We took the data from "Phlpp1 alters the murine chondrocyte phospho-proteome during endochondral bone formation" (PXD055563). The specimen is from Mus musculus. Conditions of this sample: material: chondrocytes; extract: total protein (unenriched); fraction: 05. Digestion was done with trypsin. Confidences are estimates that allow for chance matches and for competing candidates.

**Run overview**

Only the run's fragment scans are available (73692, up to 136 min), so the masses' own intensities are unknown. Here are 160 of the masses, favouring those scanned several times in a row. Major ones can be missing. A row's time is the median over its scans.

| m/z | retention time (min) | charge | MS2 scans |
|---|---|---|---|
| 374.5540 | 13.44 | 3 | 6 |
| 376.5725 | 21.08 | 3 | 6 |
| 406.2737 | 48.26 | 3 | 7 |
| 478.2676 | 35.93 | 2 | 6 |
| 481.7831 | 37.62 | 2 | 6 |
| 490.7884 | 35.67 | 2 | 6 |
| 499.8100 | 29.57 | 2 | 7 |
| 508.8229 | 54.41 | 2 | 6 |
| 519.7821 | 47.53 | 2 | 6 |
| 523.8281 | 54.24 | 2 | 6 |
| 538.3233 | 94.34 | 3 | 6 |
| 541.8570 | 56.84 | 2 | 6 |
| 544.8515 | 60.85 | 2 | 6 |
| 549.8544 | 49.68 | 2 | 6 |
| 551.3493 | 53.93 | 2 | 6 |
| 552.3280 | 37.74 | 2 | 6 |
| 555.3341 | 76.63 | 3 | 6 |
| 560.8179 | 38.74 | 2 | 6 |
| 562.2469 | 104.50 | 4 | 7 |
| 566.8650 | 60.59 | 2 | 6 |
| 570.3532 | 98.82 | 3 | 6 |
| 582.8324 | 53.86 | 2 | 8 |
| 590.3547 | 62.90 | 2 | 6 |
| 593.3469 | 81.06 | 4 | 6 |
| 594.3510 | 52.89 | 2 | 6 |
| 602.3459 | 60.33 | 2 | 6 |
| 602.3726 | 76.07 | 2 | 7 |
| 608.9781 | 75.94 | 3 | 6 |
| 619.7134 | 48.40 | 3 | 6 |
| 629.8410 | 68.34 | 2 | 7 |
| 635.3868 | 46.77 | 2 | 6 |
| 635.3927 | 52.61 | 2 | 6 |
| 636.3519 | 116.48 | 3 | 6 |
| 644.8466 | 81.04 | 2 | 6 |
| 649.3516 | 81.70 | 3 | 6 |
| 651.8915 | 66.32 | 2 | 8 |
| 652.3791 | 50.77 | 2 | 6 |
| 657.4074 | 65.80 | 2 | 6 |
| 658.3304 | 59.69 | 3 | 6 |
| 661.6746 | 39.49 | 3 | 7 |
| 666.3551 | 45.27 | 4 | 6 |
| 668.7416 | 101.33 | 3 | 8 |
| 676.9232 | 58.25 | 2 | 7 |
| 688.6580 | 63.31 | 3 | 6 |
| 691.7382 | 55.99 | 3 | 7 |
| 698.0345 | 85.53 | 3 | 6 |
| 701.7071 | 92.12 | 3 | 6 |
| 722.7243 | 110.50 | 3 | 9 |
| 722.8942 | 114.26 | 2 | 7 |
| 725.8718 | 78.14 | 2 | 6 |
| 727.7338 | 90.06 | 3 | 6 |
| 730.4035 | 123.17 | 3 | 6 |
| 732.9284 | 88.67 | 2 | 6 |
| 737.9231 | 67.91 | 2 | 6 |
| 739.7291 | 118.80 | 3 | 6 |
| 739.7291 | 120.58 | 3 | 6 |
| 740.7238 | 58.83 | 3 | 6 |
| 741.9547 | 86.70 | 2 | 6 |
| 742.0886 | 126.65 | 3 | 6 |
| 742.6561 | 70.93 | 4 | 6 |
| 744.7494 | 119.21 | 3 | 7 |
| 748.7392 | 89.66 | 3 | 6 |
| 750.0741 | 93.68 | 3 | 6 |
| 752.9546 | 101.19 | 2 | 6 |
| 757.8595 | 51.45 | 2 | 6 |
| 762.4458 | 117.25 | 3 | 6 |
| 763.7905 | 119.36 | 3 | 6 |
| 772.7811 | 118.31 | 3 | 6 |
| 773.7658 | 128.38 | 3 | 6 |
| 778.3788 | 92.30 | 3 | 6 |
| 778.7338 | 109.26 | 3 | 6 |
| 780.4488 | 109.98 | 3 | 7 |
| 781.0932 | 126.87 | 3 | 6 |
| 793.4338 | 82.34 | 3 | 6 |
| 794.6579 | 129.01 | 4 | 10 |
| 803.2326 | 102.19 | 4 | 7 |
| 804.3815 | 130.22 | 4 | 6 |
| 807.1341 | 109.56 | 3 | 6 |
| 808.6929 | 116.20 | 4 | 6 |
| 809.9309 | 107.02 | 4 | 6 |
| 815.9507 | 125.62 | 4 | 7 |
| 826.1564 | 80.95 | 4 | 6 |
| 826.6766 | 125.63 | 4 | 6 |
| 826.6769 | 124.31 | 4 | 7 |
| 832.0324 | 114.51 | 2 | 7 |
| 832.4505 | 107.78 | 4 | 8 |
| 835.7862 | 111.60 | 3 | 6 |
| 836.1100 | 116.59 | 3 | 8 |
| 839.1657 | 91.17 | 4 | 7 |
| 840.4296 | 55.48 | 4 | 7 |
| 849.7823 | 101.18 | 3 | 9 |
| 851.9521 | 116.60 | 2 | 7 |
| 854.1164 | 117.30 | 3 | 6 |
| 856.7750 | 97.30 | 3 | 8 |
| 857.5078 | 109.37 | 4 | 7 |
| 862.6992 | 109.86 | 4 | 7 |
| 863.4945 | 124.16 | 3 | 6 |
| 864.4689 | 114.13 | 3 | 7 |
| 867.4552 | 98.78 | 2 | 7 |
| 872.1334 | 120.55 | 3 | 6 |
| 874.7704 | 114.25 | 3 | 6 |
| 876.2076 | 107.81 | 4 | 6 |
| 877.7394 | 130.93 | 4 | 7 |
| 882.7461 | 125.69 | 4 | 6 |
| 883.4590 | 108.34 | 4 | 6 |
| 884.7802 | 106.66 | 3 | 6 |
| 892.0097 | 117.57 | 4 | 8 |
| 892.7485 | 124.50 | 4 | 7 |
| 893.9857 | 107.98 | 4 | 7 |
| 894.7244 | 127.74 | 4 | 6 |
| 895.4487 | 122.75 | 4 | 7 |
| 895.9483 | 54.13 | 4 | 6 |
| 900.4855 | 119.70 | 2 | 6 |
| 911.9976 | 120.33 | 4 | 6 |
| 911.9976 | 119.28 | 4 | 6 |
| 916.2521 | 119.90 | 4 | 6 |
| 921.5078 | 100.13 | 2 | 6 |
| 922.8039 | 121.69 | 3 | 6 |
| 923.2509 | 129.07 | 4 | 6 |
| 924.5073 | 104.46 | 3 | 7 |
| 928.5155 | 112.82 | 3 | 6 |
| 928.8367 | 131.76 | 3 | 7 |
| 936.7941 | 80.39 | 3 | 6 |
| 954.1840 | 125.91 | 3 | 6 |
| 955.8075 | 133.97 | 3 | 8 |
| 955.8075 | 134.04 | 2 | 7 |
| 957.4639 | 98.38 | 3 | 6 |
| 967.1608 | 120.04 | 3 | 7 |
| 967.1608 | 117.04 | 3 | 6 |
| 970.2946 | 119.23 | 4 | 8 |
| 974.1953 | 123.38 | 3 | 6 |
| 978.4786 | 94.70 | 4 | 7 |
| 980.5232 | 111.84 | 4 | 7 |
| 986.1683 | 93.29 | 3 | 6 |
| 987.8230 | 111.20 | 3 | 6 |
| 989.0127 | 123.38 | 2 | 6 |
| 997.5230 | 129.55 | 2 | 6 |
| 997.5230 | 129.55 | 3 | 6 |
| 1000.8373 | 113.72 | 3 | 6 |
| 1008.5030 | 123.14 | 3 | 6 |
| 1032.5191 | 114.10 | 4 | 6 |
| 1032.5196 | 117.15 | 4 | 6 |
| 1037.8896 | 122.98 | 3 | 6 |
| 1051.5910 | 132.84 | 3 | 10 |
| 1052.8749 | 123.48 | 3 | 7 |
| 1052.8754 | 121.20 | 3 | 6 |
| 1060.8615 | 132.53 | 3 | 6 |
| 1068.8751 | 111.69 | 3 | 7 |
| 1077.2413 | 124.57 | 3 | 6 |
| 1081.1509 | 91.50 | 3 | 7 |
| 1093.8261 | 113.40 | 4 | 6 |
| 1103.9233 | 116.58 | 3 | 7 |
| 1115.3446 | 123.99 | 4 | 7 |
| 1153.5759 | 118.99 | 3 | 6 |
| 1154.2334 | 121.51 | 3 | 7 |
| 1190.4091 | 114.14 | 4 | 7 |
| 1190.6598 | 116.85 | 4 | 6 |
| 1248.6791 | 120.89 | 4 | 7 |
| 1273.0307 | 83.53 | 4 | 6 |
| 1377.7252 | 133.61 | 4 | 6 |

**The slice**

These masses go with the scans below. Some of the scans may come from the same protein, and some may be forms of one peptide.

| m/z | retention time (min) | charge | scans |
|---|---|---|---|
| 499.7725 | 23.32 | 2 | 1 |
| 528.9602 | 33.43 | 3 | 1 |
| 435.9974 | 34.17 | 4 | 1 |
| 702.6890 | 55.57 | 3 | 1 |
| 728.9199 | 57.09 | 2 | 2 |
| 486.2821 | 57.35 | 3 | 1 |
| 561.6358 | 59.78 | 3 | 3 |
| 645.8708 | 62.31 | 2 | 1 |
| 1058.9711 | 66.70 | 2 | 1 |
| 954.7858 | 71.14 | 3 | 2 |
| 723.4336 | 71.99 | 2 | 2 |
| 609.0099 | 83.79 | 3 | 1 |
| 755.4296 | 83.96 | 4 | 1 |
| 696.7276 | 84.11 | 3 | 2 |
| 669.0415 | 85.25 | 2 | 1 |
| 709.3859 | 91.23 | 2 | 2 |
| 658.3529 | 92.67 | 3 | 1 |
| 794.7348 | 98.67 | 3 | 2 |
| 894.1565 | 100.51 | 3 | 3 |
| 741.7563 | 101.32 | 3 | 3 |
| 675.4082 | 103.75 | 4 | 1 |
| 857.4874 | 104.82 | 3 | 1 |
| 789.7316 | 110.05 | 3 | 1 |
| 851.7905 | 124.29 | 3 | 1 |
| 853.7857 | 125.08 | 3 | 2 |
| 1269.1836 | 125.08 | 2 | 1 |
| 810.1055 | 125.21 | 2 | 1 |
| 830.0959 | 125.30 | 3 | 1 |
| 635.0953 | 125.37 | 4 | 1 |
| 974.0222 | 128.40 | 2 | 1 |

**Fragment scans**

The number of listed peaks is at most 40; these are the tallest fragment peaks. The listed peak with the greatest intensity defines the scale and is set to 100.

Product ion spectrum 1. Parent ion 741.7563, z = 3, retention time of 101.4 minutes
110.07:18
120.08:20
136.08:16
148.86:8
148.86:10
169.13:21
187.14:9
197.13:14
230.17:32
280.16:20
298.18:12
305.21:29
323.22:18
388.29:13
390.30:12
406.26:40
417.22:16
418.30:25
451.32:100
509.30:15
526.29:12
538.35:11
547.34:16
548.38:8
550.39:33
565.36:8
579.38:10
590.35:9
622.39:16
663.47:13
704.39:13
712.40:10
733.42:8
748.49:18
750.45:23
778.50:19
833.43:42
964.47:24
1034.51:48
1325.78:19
Call: [TMTpro]-TPSNEMAPVTIDLVK[TMTpro]
Match confidence: secure, 99%
Protein: PAX3- and PAX7-binding protein 1 (Paxbp1, P58501)
Annotation: 451.32 -> y1 | 550.39 -> y2 | 663.47 -> y3 | 778.50 -> y4 | 406.26 -> b1 | 590.35 -> b3 | 704.39 -> b4 | 833.43 -> b5 | 964.47 -> b6 | 280.16 -> internal PVT-H2O | 298.18 -> internal PVT | 526.29 -> internal PVTID | 305.21 -> tag ion

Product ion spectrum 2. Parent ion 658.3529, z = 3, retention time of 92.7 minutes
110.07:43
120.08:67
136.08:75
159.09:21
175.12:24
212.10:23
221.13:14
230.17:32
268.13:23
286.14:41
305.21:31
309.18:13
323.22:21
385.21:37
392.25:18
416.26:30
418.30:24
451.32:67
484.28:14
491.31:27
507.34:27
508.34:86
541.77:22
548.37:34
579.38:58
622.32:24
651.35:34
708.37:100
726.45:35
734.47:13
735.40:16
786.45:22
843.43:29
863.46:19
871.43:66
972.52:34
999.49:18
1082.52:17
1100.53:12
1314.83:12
Call: [TMTpro]-SVC[Carbamidomethyl]GYQTFFAGK[TMTpro]
Match confidence: secure, 99%
Protein: N-acetylglucosamine-6-sulfatase (Gns, Q8BFR4)
Annotation: 451.32 -> y1 | 508.34 -> y2 | 579.38 -> y3 | 726.45 -> y4 | 392.25 -> b1 | 491.31 -> b2 | 651.35 -> b3 | 708.37 -> b4 | 871.43 -> b5 | 999.49 -> b6 | 1100.53 -> b7 | 1082.52 -> b7-H2O | 843.43 -> a5 | 120.08 -> Imm-F | 136.08 -> Imm-Y | 305.21 -> tag ion
Likely also present: [TMTpro]-EGMLQHWELGQALR (3+), giving 175.12 -> y1 | 622.32 -> b3 | 735.40 -> b4 | 786.45 -> y7 | 863.46 -> b5 | 972.52 -> y8

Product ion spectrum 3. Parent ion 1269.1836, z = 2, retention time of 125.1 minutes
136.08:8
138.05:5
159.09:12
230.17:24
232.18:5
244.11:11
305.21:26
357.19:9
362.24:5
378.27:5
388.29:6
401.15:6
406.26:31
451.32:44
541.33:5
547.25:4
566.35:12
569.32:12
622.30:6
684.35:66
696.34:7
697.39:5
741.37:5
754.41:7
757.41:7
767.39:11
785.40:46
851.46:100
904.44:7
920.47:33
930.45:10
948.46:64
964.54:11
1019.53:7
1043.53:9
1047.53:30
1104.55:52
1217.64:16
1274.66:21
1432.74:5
Call: [TMTpro]-TYDTYVGIGWLIPGMDK[TMTpro]
Match confidence: secure, 99%
Protein: Peptidyl-prolyl cis-trans isomerase FKBP9 (Fkbp9, Q9Z247)
Annotation: 451.32 -> y1 | 566.35 -> y2 | 697.39 -> y3 | 754.41 -> y4 | 851.46 -> y5 | 964.54 -> y6 | 406.26 -> b1 | 569.32 -> b2 | 684.35 -> b3 | 785.40 -> b4 | 948.46 -> b5 | 1047.53 -> b6 | 1104.55 -> b7 | 1217.64 -> b8 | 1274.66 -> b9 | 767.39 -> b4-H2O | 930.45 -> b5-H2O | 378.27 -> a1 | 541.33 -> a2 | 757.41 -> a4 | 920.47 -> a5 | 1019.53 -> a6 | 244.11 -> internal GW | 357.19 -> internal IGW | 401.15 -> internal PGMD | 136.08 -> Imm-Y | 159.09 -> Imm-W | 305.21 -> tag ion

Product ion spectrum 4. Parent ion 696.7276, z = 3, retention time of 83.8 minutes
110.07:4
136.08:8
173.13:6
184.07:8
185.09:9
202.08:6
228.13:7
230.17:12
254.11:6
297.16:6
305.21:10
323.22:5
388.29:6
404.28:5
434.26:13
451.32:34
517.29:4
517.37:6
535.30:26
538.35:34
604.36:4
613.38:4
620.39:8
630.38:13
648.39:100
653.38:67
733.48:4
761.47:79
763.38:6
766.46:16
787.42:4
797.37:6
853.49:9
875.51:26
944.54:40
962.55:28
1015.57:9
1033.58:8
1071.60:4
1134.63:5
Call: [TMTpro]-ETLLNSATTSLN[Deamidated]SK[TMTpro]
Match confidence: secure, 99%
Protein: T-complex protein 1 subunit delta (Cct4, P80315)
Annotation: 451.32 -> y1 | 538.35 -> y2 | 653.38 -> y3 | 766.46 -> y4 | 853.49 -> y5 | 434.26 -> b1 | 535.30 -> b2 | 648.39 -> b3 | 761.47 -> b4 | 875.51 -> b5 | 962.55 -> b6 | 1033.58 -> b7 | 1134.63 -> b8 | 517.29 -> b2-H2O | 630.38 -> b3-H2O | 944.54 -> b6-H2O | 1015.57 -> b7-H2O | 620.39 -> a3 | 733.48 -> a4 | 184.07 -> internal NS-H2O | 202.08 -> internal NS | 228.13 -> internal LN | 305.21 -> tag ion

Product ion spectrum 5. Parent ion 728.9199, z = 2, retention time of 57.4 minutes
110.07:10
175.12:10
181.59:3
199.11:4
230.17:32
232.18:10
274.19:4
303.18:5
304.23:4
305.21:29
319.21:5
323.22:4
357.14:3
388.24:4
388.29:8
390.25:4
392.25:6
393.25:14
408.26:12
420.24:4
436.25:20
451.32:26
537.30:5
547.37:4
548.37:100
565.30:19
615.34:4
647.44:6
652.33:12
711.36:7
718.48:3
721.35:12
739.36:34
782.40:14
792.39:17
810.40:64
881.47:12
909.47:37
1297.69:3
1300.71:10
Call: [TMTpro]-MESSAVPK[TMTpro]
Match confidence: secure, 99%
Protein: Splicing factor 3B subunit 2 (Sf3b2, Q3UJB0)
Annotation: 451.32 -> y1 | 548.37 -> y2 | 647.44 -> y3 | 718.48 -> y4 | 436.25 -> b1 | 565.30 -> b2 | 652.33 -> b3 | 739.36 -> b4 | 810.40 -> b5 | 909.47 -> b6 | 721.35 -> b4-H2O | 792.39 -> b5-H2O | 408.26 -> a1 | 537.30 -> a2 | 711.36 -> a4 | 782.40 -> a5 | 881.47 -> a6 | 305.21 -> tag ion

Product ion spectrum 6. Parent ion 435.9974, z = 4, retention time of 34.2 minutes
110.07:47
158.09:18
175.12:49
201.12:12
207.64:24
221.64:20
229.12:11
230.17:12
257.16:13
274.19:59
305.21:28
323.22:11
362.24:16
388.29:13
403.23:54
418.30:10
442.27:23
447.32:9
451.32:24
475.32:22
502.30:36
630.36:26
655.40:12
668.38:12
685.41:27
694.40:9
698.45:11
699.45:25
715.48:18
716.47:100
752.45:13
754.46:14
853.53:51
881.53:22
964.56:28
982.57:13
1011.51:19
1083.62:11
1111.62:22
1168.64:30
Call: [TMTpro]-RHSPVTEGAVEVR
Match confidence: secure, 98%
Protein: Lysyl oxidase homolog 4 (Loxl4, Q924C6)
Annotation: 175.12 -> y1 | 274.19 -> y2 | 403.23 -> y3 | 502.30 -> y4 | 630.36 -> y6 | 685.41 -> b3 | 881.53 -> b5 | 982.57 -> b6 | 1111.62 -> b7 | 1168.64 -> b8 | 158.09 -> y1-NH3 | 257.16 -> y2-NH3 | 668.38 -> b3-NH3 | 964.56 -> b6-H2O | 853.53 -> a5 | 1083.62 -> a7 | 201.12 -> internal VT | 229.12 -> internal VE | 110.07 -> Imm-H | 305.21 -> tag ion

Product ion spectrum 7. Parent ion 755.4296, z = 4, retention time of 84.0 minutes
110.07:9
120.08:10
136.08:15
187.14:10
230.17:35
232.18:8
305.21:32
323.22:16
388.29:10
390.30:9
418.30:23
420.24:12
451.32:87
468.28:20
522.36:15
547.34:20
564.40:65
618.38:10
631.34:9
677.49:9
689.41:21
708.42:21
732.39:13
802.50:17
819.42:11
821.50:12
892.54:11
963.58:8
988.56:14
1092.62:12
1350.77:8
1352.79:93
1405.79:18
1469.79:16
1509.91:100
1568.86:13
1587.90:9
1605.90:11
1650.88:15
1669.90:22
Call: [TMTpro]-M[Oxidation]IQDGK[TMTpro]GDVTITNDGATILK[TMTpro]
Match confidence: probable, 90%
Protein: T-complex protein 1 subunit delta (Cct4, P80315)
Annotation: 451.32 -> y1 | 564.40 -> y2 | 677.49 -> y3 | 1469.79 -> b8 | 1568.86 -> b9 | 1669.90 -> b10 | 1405.79 -> b8-CH4SO | 1605.90 -> b10-CH4SO | 305.21 -> tag ion
Likely also present: [TMTpro]-LEAALGEAK[TMTpro] (2+), giving 522.36 -> y2 | 547.34 -> b2 | 618.38 -> b3 | 689.41 -> b4 | 708.42 -> y4 | 802.50 -> b5 | 821.50 -> y5 | 892.54 -> y6 | 963.58 -> y7 | 988.56 -> b7 | 1092.62 -> y8

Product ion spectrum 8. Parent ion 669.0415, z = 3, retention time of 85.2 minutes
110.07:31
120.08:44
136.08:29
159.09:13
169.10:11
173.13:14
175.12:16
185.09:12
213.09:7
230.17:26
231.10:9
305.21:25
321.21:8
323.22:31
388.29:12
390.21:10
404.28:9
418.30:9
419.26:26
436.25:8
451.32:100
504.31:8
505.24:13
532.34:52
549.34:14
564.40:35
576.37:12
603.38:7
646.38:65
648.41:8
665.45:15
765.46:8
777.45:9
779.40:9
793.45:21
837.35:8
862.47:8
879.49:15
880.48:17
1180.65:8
Call: [TMTpro]-NLNFSTTEETLK[TMTpro]
Match confidence: secure, 99%
Protein: Probable RNA-binding protein 19 (Rbm19, Q8R3C6)
Annotation: 451.32 -> y1 | 564.40 -> y2 | 665.45 -> y3 | 419.26 -> b1 | 532.34 -> b2 | 646.38 -> b3 | 793.45 -> b4 | 880.48 -> b5 | 862.47 -> b5-H2O | 765.46 -> a4 | 213.09 -> internal TE-H2O | 231.10 -> internal TE | 120.08 -> Imm-F | 305.21 -> tag ion

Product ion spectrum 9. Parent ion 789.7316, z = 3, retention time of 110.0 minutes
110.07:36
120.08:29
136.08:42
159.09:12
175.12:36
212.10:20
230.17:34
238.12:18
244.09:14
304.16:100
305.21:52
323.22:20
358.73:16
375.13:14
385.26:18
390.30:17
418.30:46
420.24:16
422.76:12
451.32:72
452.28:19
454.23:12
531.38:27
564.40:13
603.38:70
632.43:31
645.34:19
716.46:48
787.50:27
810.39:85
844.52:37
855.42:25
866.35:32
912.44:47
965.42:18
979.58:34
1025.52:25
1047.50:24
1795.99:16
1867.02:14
Call: [TMTpro]-GQLIAGMDQALVGMC[Carbamidomethyl]VN[Deamidated]ER
Match confidence: probable, 90%
Protein: Peptidyl-prolyl cis-trans isomerase FKBP9 (Fkbp9, Q9Z247)
Annotation: 175.12 -> y1 | 304.16 -> y2 | 866.35 -> y7 | 965.42 -> y8 | 603.38 -> b3 | 716.46 -> b4 | 787.50 -> b5 | 844.52 -> b6 | 375.13 -> internal MDQ | 305.21 -> tag ion

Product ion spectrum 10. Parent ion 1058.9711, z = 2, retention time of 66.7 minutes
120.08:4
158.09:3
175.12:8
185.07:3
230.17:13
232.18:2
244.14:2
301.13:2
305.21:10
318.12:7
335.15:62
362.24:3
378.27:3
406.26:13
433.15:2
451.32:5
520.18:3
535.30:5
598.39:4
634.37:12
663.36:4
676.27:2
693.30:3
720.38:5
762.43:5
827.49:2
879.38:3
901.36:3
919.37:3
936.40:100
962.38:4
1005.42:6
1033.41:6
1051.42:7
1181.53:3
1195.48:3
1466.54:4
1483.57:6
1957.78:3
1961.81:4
Call: [TMTpro]-TLDQC[Carbamidomethyl]GSN[Deamidated]GWGVSDC[Carbamidomethyl]R
Match confidence: secure, 99%
Protein: Lysyl oxidase homolog 4 (Loxl4, Q924C6)
Annotation: 175.12 -> y1 | 335.15 -> y2 | 693.30 -> y6 | 879.38 -> y7 | 936.40 -> y8 | 1051.42 -> y9 | 1195.48 -> y11 | 1483.57 -> y13 | 406.26 -> b1 | 634.37 -> b3 | 762.43 -> b4 | 1181.53 -> b8 | 158.09 -> y1-NH3 | 318.12 -> y2-NH3 | 433.15 -> y3-NH3 | 520.18 -> y4-NH3 | 676.27 -> y6-NH3 | 919.37 -> y8-NH3 | 1033.41 -> y9-H2O | 1466.54 -> y13-NH3 | 378.27 -> a1 | 301.13 -> internal GWG | 305.21 -> tag ion

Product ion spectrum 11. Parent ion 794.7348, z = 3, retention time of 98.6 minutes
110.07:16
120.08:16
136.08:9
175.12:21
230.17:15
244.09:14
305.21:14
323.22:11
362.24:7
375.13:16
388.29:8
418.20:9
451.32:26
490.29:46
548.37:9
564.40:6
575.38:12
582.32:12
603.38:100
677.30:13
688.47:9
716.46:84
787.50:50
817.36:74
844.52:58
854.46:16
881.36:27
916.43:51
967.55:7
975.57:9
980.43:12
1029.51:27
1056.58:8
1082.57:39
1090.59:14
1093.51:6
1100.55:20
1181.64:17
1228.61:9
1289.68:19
Relative to scan 9, the neutral mass is about 15.01 Da heavier. The peaks in common include scan 9's b3, b4, b5, b6 and y1. Shifted by that mass: scan 9's y7 to 881.36, y8 to 980.43.
Call: [TMTpro]-GQLIAGMDQALVGM[Oxidation]C[Carbamidomethyl]VNER
Match confidence: secure, 99%
Protein: Peptidyl-prolyl cis-trans isomerase FKBP9 (Fkbp9, Q9Z247)
Annotation: 175.12 -> y1 | 418.20 -> y3 | 677.30 -> y5 | 881.36 -> y7 | 980.43 -> y8 | 1093.51 -> y9 | 362.24 -> b1 | 490.29 -> b2 | 603.38 -> b3 | 716.46 -> b4 | 787.50 -> b5 | 844.52 -> b6 | 975.57 -> b7 | 1090.59 -> b8 | 1289.68 -> b10 | 817.36 -> y7-CH4SO | 916.43 -> y8-CH4SO | 1029.51 -> y9-CH4SO | 1100.55 -> y10-CH4SO | 1228.61 -> y11-CH4SO | 575.38 -> a3 | 688.47 -> a4 | 244.09 -> internal DQ | 375.13 -> internal MDQ | 305.21 -> tag ion

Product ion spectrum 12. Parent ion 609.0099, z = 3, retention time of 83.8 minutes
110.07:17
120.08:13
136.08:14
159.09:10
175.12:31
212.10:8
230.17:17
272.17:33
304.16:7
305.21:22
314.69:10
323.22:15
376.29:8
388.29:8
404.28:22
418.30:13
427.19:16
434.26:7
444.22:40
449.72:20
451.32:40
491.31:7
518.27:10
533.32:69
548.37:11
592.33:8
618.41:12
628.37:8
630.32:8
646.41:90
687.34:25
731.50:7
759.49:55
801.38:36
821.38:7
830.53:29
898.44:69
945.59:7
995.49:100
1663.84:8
Call: [TMTpro]-VEILAPPNGSVPGDR
Match confidence: secure, 99%
Protein: Aminoacyl tRNA synthase complex-interacting multifunctional protein 1 (Aimp1, P31230)
Annotation: 175.12 -> y1 | 444.22 -> y4 | 630.32 -> y6 | 687.34 -> y7 | 801.38 -> y8 | 898.44 -> y9 | 449.72 -> y9(2+) | 995.49 -> y10 | 404.28 -> b1 | 533.32 -> b2 | 646.41 -> b3 | 759.49 -> b4 | 830.53 -> b5 | 427.19 -> y4-NH3 | 376.29 -> a1 | 618.41 -> a3 | 731.50 -> a4 | 212.10 -> internal PN | 305.21 -> tag ion

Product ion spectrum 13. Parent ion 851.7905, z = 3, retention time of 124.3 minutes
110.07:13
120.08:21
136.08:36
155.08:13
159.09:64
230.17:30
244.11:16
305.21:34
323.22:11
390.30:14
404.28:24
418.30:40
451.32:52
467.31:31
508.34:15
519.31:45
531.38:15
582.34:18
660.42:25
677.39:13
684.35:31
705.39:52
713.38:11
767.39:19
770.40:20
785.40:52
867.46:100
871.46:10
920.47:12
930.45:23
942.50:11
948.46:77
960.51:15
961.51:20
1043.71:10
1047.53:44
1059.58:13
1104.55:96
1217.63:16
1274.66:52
Compared with scan 3, the neutral mass is about 16.00 Da heavier. Shared peaks include scan 3's b3, b4, b5, b6, b7, b8, b9 and y1. Shifted by that mass: scan 3's y3 to 713.38, y4 to 770.40, y5 to 867.46.
Call: [TMTpro]-TYDTYVGIGWLIPGM[Oxidation]DK[TMTpro]
Match confidence: secure, 99%
Protein: Peptidyl-prolyl cis-trans isomerase FKBP9 (Fkbp9, Q9Z247)
Annotation: 451.32 -> y1 | 713.38 -> y3 | 770.40 -> y4 | 867.46 -> y5 | 684.35 -> b3 | 785.40 -> b4 | 948.46 -> b5 | 1047.53 -> b6 | 1104.55 -> b7 | 1217.63 -> b8 | 1274.66 -> b9 | 767.39 -> b4-H2O | 930.45 -> b5-H2O | 920.47 -> a5 | 155.08 -> internal PG | 244.11 -> internal GW | 136.08 -> Imm-Y | 159.09 -> Imm-W | 305.21 -> tag ion

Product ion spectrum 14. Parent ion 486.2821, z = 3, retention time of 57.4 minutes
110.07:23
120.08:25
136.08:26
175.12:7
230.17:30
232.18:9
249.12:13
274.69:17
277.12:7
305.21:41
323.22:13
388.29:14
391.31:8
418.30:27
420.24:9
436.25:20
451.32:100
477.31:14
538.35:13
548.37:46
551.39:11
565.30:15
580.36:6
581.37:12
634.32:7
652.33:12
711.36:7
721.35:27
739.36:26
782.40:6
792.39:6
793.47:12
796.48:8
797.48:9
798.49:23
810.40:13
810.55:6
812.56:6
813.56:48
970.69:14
Same neutral mass as scan 5, at another charge and at about the same time. Recurring here: scan 5's b1, b2, b3, b4, b5, y1 and y2.
Call: [TMTpro]-MESSAVPK[TMTpro]
Match confidence: secure, 99%
Protein: Splicing factor 3B subunit 2 (Sf3b2, Q3UJB0)
Annotation: 451.32 -> y1 | 548.37 -> y2 | 274.69 -> y2(2+) | 436.25 -> b1 | 565.30 -> b2 | 652.33 -> b3 | 739.36 -> b4 | 810.40 -> b5 | 634.32 -> b3-H2O | 721.35 -> b4-H2O | 792.39 -> b5-H2O | 711.36 -> a4 | 782.40 -> a5 | 305.21 -> tag ion

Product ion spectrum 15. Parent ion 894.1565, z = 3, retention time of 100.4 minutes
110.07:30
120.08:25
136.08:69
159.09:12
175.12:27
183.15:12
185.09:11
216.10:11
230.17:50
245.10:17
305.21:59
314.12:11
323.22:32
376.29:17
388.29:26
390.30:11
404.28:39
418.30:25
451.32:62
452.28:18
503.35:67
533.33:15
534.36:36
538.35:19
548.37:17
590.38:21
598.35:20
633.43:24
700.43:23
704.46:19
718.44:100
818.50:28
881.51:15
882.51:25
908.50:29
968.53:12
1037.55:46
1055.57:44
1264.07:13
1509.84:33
Call: [TMTpro]-VVSQYSSLLSPM[Oxidation]SVNAVM[Oxidation]K[TMTpro]
Match confidence: secure, 99%
Protein: T-complex protein 1 subunit delta (Cct4, P80315)
Annotation: 451.32 -> y1 | 598.35 -> y2 | 882.51 -> y5 | 404.28 -> b1 | 503.35 -> b2 | 590.38 -> b3 | 718.44 -> b4 | 881.51 -> b5 | 968.53 -> b6 | 1055.57 -> b7 | 534.36 -> y2-CH4SO | 633.43 -> y3-CH4SO | 704.46 -> y4-CH4SO | 818.50 -> y5-CH4SO | 700.43 -> b4-H2O | 1037.55 -> b7-H2O | 376.29 -> a1 | 185.09 -> internal SP | 216.10 -> internal SQ | 245.10 -> internal PM[Oxidation] | 136.08 -> Imm-Y | 305.21 -> tag ion

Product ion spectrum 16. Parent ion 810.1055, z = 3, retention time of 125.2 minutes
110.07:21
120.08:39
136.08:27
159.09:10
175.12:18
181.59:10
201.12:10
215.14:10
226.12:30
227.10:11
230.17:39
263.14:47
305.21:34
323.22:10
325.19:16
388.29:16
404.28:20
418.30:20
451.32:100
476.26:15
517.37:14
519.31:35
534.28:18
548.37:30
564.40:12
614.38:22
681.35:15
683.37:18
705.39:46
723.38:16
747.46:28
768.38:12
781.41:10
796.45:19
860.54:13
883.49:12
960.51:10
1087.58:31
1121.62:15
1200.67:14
Call: [TMTpro]-TYNIVLGSGQVVLGMDMGLR via the M+1 peak
Match confidence: uncertain, 50%
Protein: Peptidyl-prolyl cis-trans isomerase FKBP9 (Fkbp9, Q9Z247), if the peptide is right
Annotation: 175.12 -> y1 | 476.26 -> y4 | 683.37 -> b3 | 796.45 -> b4 | 136.08 -> Imm-Y | 305.21 -> tag ion

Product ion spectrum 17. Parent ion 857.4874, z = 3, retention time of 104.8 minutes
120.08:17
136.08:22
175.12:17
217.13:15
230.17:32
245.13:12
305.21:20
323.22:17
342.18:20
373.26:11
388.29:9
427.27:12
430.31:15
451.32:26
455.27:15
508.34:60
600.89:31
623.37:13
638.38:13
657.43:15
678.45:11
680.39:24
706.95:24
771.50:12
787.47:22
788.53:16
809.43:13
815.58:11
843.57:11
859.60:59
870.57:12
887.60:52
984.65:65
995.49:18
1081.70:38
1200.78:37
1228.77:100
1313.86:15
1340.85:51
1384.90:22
Call: [TMTpro]-RIITVPPFLAYGEEGDGK[TMTpro]
Match confidence: secure, 99%
Protein: Peptidyl-prolyl cis-trans isomerase FKBP9 (Fkbp9, Q9Z247)
Annotation: 451.32 -> y1 | 508.34 -> y2 | 623.37 -> y3 | 680.39 -> y4 | 809.43 -> y5 | 995.49 -> y7 | 788.53 -> b4 | 887.60 -> b5 | 984.65 -> b6 | 1081.70 -> b7 | 1228.77 -> b8 | 706.95 -> b10(2+) | 771.50 -> b4-NH3 | 870.57 -> b5-NH3 | 859.60 -> a5 | 1200.78 -> a8 | 217.13 -> internal PF-CO | 245.13 -> internal PF | 342.18 -> internal PPF | 455.27 -> internal PPFL | 120.08 -> Imm-F | 136.08 -> Imm-Y | 305.21 -> tag ion

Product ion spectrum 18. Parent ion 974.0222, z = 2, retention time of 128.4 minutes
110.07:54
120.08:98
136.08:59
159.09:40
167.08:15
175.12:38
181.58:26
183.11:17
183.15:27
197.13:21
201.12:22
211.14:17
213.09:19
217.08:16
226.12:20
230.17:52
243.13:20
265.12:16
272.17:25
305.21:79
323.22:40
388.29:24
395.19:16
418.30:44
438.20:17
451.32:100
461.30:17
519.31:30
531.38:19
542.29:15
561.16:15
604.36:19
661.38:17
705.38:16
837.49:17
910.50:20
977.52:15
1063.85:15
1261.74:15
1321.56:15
Call: unknown

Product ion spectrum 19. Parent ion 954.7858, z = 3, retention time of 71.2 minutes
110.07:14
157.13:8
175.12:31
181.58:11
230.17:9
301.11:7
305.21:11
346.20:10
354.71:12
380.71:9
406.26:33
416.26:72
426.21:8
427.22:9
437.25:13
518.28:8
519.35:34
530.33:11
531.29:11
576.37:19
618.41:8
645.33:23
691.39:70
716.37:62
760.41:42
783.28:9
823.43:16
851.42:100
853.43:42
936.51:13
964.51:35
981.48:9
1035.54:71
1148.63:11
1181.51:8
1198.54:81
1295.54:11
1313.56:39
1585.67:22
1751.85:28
Call: [TMTpro]-TLGDC[Carbamidomethyl]LALEGSQN[Deamidated]GC[Carbamidomethyl]QHANDAAVR
Match confidence: secure, 99%
Protein: Lysyl oxidase homolog 4 (Loxl4, Q924C6)
Annotation: 175.12 -> y1 | 416.26 -> y4 | 531.29 -> y5 | 645.33 -> y6 | 716.37 -> y7 | 853.43 -> y8 | 427.22 -> y8(2+) | 981.48 -> y9 | 1198.54 -> y11 | 1313.56 -> y12 | 1585.67 -> y15 | 406.26 -> b1 | 519.35 -> b2 | 576.37 -> b3 | 691.39 -> b4 | 851.42 -> b5 | 964.51 -> b6 | 1035.54 -> b7 | 1148.63 -> b8 | 1181.51 -> y11-NH3 | 1295.54 -> y12-H2O | 823.43 -> a5 | 936.51 -> a6 | 301.11 -> internal QN[Deamidated]G | 110.07 -> Imm-H | 305.21 -> tag ion

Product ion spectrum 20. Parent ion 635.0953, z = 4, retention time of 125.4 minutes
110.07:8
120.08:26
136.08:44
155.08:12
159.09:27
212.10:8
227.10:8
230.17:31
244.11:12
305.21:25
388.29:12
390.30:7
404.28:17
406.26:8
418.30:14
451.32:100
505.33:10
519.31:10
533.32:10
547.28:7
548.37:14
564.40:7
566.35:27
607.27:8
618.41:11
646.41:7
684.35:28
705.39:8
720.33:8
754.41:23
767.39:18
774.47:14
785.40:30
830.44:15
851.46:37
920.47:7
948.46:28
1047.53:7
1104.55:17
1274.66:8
Same neutral mass as scan 3, at another charge and at about the same time. Recurring here: that scan's b5, b6, b7, b9, y1, y2, y4 and y5.
Call: [TMTpro]-TYDTYVGIGWLIPGMDK[TMTpro]
Match confidence: secure, 99%
Protein: Peptidyl-prolyl cis-trans isomerase FKBP9 (Fkbp9, Q9Z247)
Annotation: 451.32 -> y1 | 566.35 -> y2 | 754.41 -> y4 | 851.46 -> y5 | 406.26 -> b1 | 684.35 -> b3 | 785.40 -> b4 | 948.46 -> b5 | 1047.53 -> b6 | 1104.55 -> b7 | 1274.66 -> b9 | 767.39 -> b4-H2O | 920.47 -> a5 | 155.08 -> internal PG | 244.11 -> internal GW | 136.08 -> Imm-Y | 159.09 -> Imm-W | 305.21 -> tag ion

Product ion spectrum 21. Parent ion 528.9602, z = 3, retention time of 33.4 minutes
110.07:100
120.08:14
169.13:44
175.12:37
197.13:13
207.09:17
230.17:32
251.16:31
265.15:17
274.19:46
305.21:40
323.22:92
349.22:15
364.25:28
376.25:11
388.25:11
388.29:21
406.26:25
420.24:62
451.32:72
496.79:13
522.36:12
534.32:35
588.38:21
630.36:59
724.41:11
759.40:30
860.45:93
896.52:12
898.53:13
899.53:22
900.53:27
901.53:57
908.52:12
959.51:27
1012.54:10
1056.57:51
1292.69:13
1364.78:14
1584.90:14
Against scan 6, the neutral mass is about 156.10 Da lighter. Recurring here: that scan's y1, y2 and y6. Shifted by that mass: scan 6's b8 to 1012.54 (b7 here).
Call: [TMTpro]-HSPVTEGAVEVR
Match confidence: secure, 99%
Protein: Lysyl oxidase homolog 4 (Loxl4, Q924C6)
Annotation: 175.12 -> y1 | 274.19 -> y2 | 630.36 -> y6 | 759.40 -> y7 | 860.45 -> y8 | 959.51 -> y9 | 1056.57 -> y10 | 265.15 -> b2(2+) | 1012.54 -> b7 | 110.07 -> Imm-H | 305.21 -> tag ion

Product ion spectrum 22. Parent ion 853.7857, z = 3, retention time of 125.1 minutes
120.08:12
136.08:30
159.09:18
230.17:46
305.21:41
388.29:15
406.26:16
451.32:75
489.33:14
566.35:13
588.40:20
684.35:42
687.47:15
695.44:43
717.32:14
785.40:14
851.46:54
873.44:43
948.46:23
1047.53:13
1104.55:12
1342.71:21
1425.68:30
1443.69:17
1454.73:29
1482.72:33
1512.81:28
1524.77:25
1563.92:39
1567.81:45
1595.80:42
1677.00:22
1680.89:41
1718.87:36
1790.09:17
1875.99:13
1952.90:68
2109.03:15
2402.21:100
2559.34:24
Call: unknown

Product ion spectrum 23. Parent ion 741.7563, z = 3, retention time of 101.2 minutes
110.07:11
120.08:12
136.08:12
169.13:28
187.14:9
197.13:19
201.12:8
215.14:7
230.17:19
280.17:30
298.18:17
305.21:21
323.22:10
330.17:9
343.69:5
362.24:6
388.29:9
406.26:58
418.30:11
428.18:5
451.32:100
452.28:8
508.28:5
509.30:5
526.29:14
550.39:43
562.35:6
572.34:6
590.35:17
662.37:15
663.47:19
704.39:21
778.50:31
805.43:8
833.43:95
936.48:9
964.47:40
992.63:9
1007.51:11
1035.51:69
The same precursor as scan 1 and at about the same time. The peaks in common include scan 1's b3, b4, b5, b6, y1, y2, y3 and y4.
Call: [TMTpro]-TPSNEMAPVTIDLVK[TMTpro]
Match confidence: secure, 99%
Protein: PAX3- and PAX7-binding protein 1 (Paxbp1, P58501)
Annotation: 451.32 -> y1 | 550.39 -> y2 | 663.47 -> y3 | 778.50 -> y4 | 992.63 -> y6 | 406.26 -> b1 | 590.35 -> b3 | 704.39 -> b4 | 833.43 -> b5 | 964.47 -> b6 | 1035.51 -> b7 | 572.34 -> b3-H2O | 562.35 -> a3 | 805.43 -> a5 | 936.48 -> a6 | 1007.51 -> a7 | 169.13 -> internal PV-CO | 187.14 -> internal TI-CO | 197.13 -> internal PV | 201.12 -> internal VT | 215.14 -> internal TI | 280.17 -> internal PVT-H2O | 298.18 -> internal PVT | 330.17 -> internal TID | 428.18 -> internal PSNE | 526.29 -> internal PVTID | 305.21 -> tag ion

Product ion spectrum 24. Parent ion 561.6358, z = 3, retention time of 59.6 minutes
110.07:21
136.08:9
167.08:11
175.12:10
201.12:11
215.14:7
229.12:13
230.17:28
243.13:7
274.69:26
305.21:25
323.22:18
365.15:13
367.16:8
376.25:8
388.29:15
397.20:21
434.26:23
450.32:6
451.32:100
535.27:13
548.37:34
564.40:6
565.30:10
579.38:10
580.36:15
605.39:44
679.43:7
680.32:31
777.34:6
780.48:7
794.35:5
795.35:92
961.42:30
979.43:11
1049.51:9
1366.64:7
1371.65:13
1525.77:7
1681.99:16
Call: [TMTpro]-EMDDPSVGPK[TMTpro]
Match confidence: secure, 99%
Protein: Splicing factor 3B subunit 2 (Sf3b2, Q3UJB0)
Annotation: 451.32 -> y1 | 548.37 -> y2 | 274.69 -> y2(2+) | 605.39 -> y3 | 434.26 -> b1 | 565.30 -> b2 | 680.32 -> b3 | 795.35 -> b4 | 979.43 -> b6 | 777.34 -> b4-H2O | 961.42 -> b6-H2O | 305.21 -> tag ion

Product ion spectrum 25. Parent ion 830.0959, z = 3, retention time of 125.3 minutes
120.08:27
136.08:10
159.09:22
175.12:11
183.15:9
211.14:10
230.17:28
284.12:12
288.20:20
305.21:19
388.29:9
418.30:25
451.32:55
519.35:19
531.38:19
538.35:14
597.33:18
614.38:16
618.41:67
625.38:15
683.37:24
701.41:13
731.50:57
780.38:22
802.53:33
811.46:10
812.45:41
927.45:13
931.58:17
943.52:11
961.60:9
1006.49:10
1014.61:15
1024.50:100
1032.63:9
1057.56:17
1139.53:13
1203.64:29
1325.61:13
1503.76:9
Call: [TMTpro]-LTVIAETMWDPFSTTQTSR
Match confidence: secure, 99%
Protein: PAX3- and PAX7-binding protein 1 (Paxbp1, P58501)
Annotation: 175.12 -> y1 | 780.38 -> y7 | 927.45 -> y8 | 1024.50 -> y9 | 1139.53 -> y10 | 1325.61 -> y11 | 418.30 -> b1 | 519.35 -> b2 | 618.41 -> b3 | 731.50 -> b4 | 802.53 -> b5 | 931.58 -> b6 | 1032.63 -> b7 | 1006.49 -> y9-H2O | 1014.61 -> b7-H2O | 120.08 -> Imm-F | 159.09 -> Imm-W | 305.21 -> tag ion

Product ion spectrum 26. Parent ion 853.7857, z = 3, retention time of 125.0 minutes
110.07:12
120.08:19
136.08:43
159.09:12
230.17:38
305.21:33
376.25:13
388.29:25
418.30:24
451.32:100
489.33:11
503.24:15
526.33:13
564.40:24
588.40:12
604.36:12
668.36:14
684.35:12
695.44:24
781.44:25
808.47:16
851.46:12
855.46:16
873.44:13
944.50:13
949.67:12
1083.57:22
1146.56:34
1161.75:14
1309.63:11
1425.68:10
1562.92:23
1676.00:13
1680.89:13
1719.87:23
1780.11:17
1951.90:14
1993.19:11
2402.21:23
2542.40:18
Call: [TMTpro]-FESIYSDYLQSIEDIK[TMTpro] via the M+1 peak
Match confidence: probable, 85%
Annotation: 451.32 -> y1 | 564.40 -> y2 | 808.47 -> y4 | 668.36 -> b3 | 781.44 -> b4 | 944.50 -> b5 | 1146.56 -> b7 | 1309.63 -> b8 | 120.08 -> Imm-F | 136.08 -> Imm-Y | 305.21 -> tag ion

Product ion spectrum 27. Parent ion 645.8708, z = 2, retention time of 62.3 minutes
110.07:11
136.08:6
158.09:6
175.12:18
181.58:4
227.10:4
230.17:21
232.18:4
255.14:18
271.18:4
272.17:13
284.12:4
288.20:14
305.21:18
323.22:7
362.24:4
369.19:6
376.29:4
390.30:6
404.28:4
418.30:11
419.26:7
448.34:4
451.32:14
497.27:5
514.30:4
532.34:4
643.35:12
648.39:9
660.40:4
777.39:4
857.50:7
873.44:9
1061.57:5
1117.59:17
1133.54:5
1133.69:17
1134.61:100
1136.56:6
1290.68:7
Call: [TMTpro]-LTELSGNPR
Match confidence: secure, 99%
Protein: General transcription factor IIH subunit 2 (Gtf2h2, Q9JIB4)
Annotation: 175.12 -> y1 | 272.17 -> y2 | 643.35 -> y6 | 873.44 -> y8 | 418.30 -> b1 | 648.39 -> b3 | 158.09 -> y1-NH3 | 255.14 -> y2-NH3 | 369.19 -> y3-NH3 | 390.30 -> a1 | 305.21 -> tag ion

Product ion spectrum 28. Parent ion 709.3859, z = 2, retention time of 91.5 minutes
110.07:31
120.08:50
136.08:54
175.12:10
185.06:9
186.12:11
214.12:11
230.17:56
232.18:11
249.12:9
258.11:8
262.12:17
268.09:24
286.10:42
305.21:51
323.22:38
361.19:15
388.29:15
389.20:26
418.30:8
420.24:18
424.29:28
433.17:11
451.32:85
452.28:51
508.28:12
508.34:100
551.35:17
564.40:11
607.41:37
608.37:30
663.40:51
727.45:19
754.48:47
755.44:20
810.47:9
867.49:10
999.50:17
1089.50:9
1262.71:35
Call: DSTFNVFVGK[TMTpro]
Match confidence: probable, 90%
Protein: Peptidyl-prolyl cis-trans isomerase FKBP9 (Fkbp9, Q9Z247)
Annotation: 451.32 -> y1 | 508.34 -> y2 | 607.41 -> y3 | 754.48 -> y4 | 185.06 -> b2-H2O | 286.10 -> b3-H2O | 433.17 -> b4-H2O | 361.19 -> internal FNV | 120.08 -> Imm-F | 305.21 -> tag ion

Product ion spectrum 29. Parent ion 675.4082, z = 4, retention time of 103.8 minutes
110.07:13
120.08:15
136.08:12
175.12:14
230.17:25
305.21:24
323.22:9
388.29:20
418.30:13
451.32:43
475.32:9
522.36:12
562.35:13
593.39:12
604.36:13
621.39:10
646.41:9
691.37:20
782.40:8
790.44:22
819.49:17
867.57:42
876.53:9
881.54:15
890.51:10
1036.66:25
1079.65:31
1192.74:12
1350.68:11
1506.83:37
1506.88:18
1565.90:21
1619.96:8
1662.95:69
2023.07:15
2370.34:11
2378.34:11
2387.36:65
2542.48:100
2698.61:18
Call: [TMTpro]-GIEK[TMTpro]PPFELPDFIK[TMTpro]R
Match confidence: secure, 98%
Protein: Splicing factor 3B subunit 2 (Sf3b2, Q3UJB0)
Annotation: 175.12 -> y1 | 867.57 -> y4 | 1079.65 -> y6 | 1192.74 -> y7 | 1565.90 -> y10 | 1662.95 -> y11 | 475.32 -> b2 | 604.36 -> b3 | 1036.66 -> b4 | 1506.88 -> b8 | 1619.96 -> b9 | 2698.61 -> precursor | 120.08 -> Imm-F | 305.21 -> tag ion

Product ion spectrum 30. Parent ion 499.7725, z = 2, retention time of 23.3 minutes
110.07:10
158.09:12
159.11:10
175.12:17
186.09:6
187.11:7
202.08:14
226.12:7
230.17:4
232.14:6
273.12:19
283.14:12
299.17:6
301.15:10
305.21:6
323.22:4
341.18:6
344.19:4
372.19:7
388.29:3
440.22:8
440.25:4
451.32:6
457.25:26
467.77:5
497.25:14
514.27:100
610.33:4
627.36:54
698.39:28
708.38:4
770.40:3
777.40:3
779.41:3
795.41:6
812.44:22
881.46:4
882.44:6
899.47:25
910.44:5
Call: VSNALGPQGR
Match confidence: secure, 99%
Protein: Lysyl oxidase homolog 4 (Loxl4, Q924C6)
Annotation: 175.12 -> y1 | 232.14 -> y2 | 457.25 -> y4 | 514.27 -> y5 | 627.36 -> y6 | 698.39 -> y7 | 812.44 -> y8 | 899.47 -> y9 | 187.11 -> b2 | 301.15 -> b3 | 372.19 -> b4 | 158.09 -> y1-NH3 | 440.22 -> y4-NH3 | 497.25 -> y5-NH3 | 610.33 -> y6-NH3 | 795.41 -> y8-NH3 | 881.46 -> y9-H2O | 882.44 -> y9-NH3 | 283.14 -> b3-H2O | 159.11 -> a2 | 344.19 -> a4 | 186.09 -> internal NA | 202.08 -> internal SN | 226.12 -> internal PQ | 273.12 -> internal SNA | 299.17 -> internal NAL

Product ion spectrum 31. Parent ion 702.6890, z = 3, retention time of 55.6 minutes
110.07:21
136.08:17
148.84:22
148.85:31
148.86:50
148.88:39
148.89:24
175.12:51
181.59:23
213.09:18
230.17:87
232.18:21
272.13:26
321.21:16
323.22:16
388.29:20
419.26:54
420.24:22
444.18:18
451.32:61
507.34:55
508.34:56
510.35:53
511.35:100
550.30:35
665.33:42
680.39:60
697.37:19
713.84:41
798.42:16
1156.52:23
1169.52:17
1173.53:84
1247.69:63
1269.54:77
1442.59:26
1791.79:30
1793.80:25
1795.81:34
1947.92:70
Call: [TMTpro]-NMFTNQDRN[Deamidated]GDGK[TMTpro]
Match confidence: probable, 85%
Protein: Peptidyl-prolyl cis-trans isomerase FKBP9 (Fkbp9, Q9Z247)
Annotation: 451.32 -> y1 | 508.34 -> y2 | 680.39 -> y4 | 419.26 -> b1 | 550.30 -> b2 | 697.37 -> b3 | 798.42 -> b4 | 713.84 -> b9(2+) | 444.18 -> internal DRN[Deamidated]G

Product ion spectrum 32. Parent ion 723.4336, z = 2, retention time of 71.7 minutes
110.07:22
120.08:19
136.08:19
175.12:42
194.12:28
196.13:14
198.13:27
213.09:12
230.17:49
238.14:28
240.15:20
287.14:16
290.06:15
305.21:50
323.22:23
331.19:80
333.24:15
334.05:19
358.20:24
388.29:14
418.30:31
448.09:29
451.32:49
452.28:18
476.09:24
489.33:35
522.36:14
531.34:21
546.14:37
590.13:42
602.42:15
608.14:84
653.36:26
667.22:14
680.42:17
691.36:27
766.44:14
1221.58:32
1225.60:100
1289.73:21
Call: [TMTpro]-FSNISAAK[TMTpro]
Match confidence: probable, 90%
Protein: T-complex protein 1 subunit delta (Cct4, P80315)
Annotation: 451.32 -> y1 | 522.36 -> y2 | 680.42 -> y4 | 452.28 -> b1 | 653.36 -> b3 | 766.44 -> b4 | 120.08 -> Imm-F | 305.21 -> tag ion

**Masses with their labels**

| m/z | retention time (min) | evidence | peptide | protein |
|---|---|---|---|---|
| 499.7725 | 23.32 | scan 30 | VSNALGPQGR | Loxl4 |
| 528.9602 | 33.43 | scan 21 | [TMTpro]-HSPVTEGAVEVR | Loxl4 |
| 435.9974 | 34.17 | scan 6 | [TMTpro]-RHSPVTEGAVEVR | Loxl4 |
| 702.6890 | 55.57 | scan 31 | [TMTpro]-NMFTNQDRN[Deamidated]GDGK[TMTpro] | Fkbp9 |
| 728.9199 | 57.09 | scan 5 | [TMTpro]-MESSAVPK[TMTpro] | Sf3b2 |
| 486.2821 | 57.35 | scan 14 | [TMTpro]-MESSAVPK[TMTpro] | Sf3b2 |
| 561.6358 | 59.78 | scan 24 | [TMTpro]-EMDDPSVGPK[TMTpro] | Sf3b2 |
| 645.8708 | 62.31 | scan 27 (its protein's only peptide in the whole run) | [TMTpro]-LTELSGNPR | Gtf2h2 (rests on one peptide) |
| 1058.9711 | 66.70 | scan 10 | [TMTpro]-TLDQC[Carbamidomethyl]GSN[Deamidated]GWGVSDC[Carbamidomethyl]R | Loxl4 |
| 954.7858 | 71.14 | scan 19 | [TMTpro]-TLGDC[Carbamidomethyl]LALEGSQN[Deamidated]GC[Carbamidomethyl]QHANDAAVR | Loxl4 |
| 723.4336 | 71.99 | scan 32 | [TMTpro]-FSNISAAK[TMTpro] | Cct4 |
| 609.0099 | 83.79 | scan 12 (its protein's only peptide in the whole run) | [TMTpro]-VEILAPPNGSVPGDR | Aimp1 (rests on one peptide) |
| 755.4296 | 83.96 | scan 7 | [TMTpro]-M[Oxidation]IQDGK[TMTpro]GDVTITNDGATILK[TMTpro] | Cct4 |
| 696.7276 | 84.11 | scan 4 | [TMTpro]-ETLLNSATTSLN[Deamidated]SK[TMTpro] | Cct4 |
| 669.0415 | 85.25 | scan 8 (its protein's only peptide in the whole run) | [TMTpro]-NLNFSTTEETLK[TMTpro] | Rbm19 (rests on one peptide) |
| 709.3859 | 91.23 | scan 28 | DSTFNVFVGK[TMTpro] | Fkbp9 |
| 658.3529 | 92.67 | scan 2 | [TMTpro]-SVC[Carbamidomethyl]GYQTFFAGK[TMTpro] | Gns |
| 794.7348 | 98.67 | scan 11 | [TMTpro]-GQLIAGMDQALVGM[Oxidation]C[Carbamidomethyl]VNER | Fkbp9 |
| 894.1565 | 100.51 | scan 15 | [TMTpro]-VVSQYSSLLSPM[Oxidation]SVNAVM[Oxidation]K[TMTpro] | Cct4 |
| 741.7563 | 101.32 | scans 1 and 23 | [TMTpro]-TPSNEMAPVTIDLVK[TMTpro] | Paxbp1 |
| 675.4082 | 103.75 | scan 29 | [TMTpro]-GIEK[TMTpro]PPFELPDFIK[TMTpro]R | Sf3b2 |
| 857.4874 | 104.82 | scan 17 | [TMTpro]-RIITVPPFLAYGEEGDGK[TMTpro] | Fkbp9 |
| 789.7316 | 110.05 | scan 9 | [TMTpro]-GQLIAGMDQALVGMC[Carbamidomethyl]VN[Deamidated]ER | Fkbp9 |
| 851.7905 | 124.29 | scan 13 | [TMTpro]-TYDTYVGIGWLIPGM[Oxidation]DK[TMTpro] | Fkbp9 |
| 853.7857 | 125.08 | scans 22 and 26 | [TMTpro]-FESIYSDYLQSIEDIK[TMTpro] via the M+1 peak | - |
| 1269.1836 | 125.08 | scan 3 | [TMTpro]-TYDTYVGIGWLIPGMDK[TMTpro] | Fkbp9 |
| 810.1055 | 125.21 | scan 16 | [TMTpro]-TYNIVLGSGQVVLGMDMGLR via the M+1 peak (uncertain) | Fkbp9, if the peptide is right |
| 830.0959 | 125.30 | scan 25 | [TMTpro]-LTVIAETMWDPFSTTQTSR | Paxbp1 |
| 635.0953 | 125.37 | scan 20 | [TMTpro]-TYDTYVGIGWLIPGMDK[TMTpro] | Fkbp9 |
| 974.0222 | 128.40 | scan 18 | no label | - |

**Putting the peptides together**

- Scans 1, 23 and 25: 2 peptides of PAX3- and PAX7-binding protein 1 (Paxbp1, P58501). These scans cover residues 380-394 and 690-708 of its 919 residues.
- Scans 3, 9, 11, 13, 17, 20, 28 and 31: 5 peptides of Peptidyl-prolyl cis-trans isomerase FKBP9 (Fkbp9, Q9Z247). These scans cover residues 78-106, 192-208, 219-236 and 540-552 of its 570 residues. Scan 16 may belong here too.
- Scans 4, 7, 15 and 32: 4 peptides of T-complex protein 1 subunit delta (Cct4, P80315). These scans cover residues 35-42, 60-79 and 161-193 of its 539 residues.
- Scans 5, 14, 24 and 29: 3 peptides of Splicing factor 3B subunit 2 (Sf3b2, Q3UJB0). These scans cover residues 242-251, 396-403 and 499-513 of its 878 residues.
- Scans 6, 10, 19, 21 and 30: 5 peptides of Lysyl oxidase homolog 4 (Loxl4, Q924C6). These scans cover residues 109-124, 146-155, 171-183 and 387-410 of its 757 residues.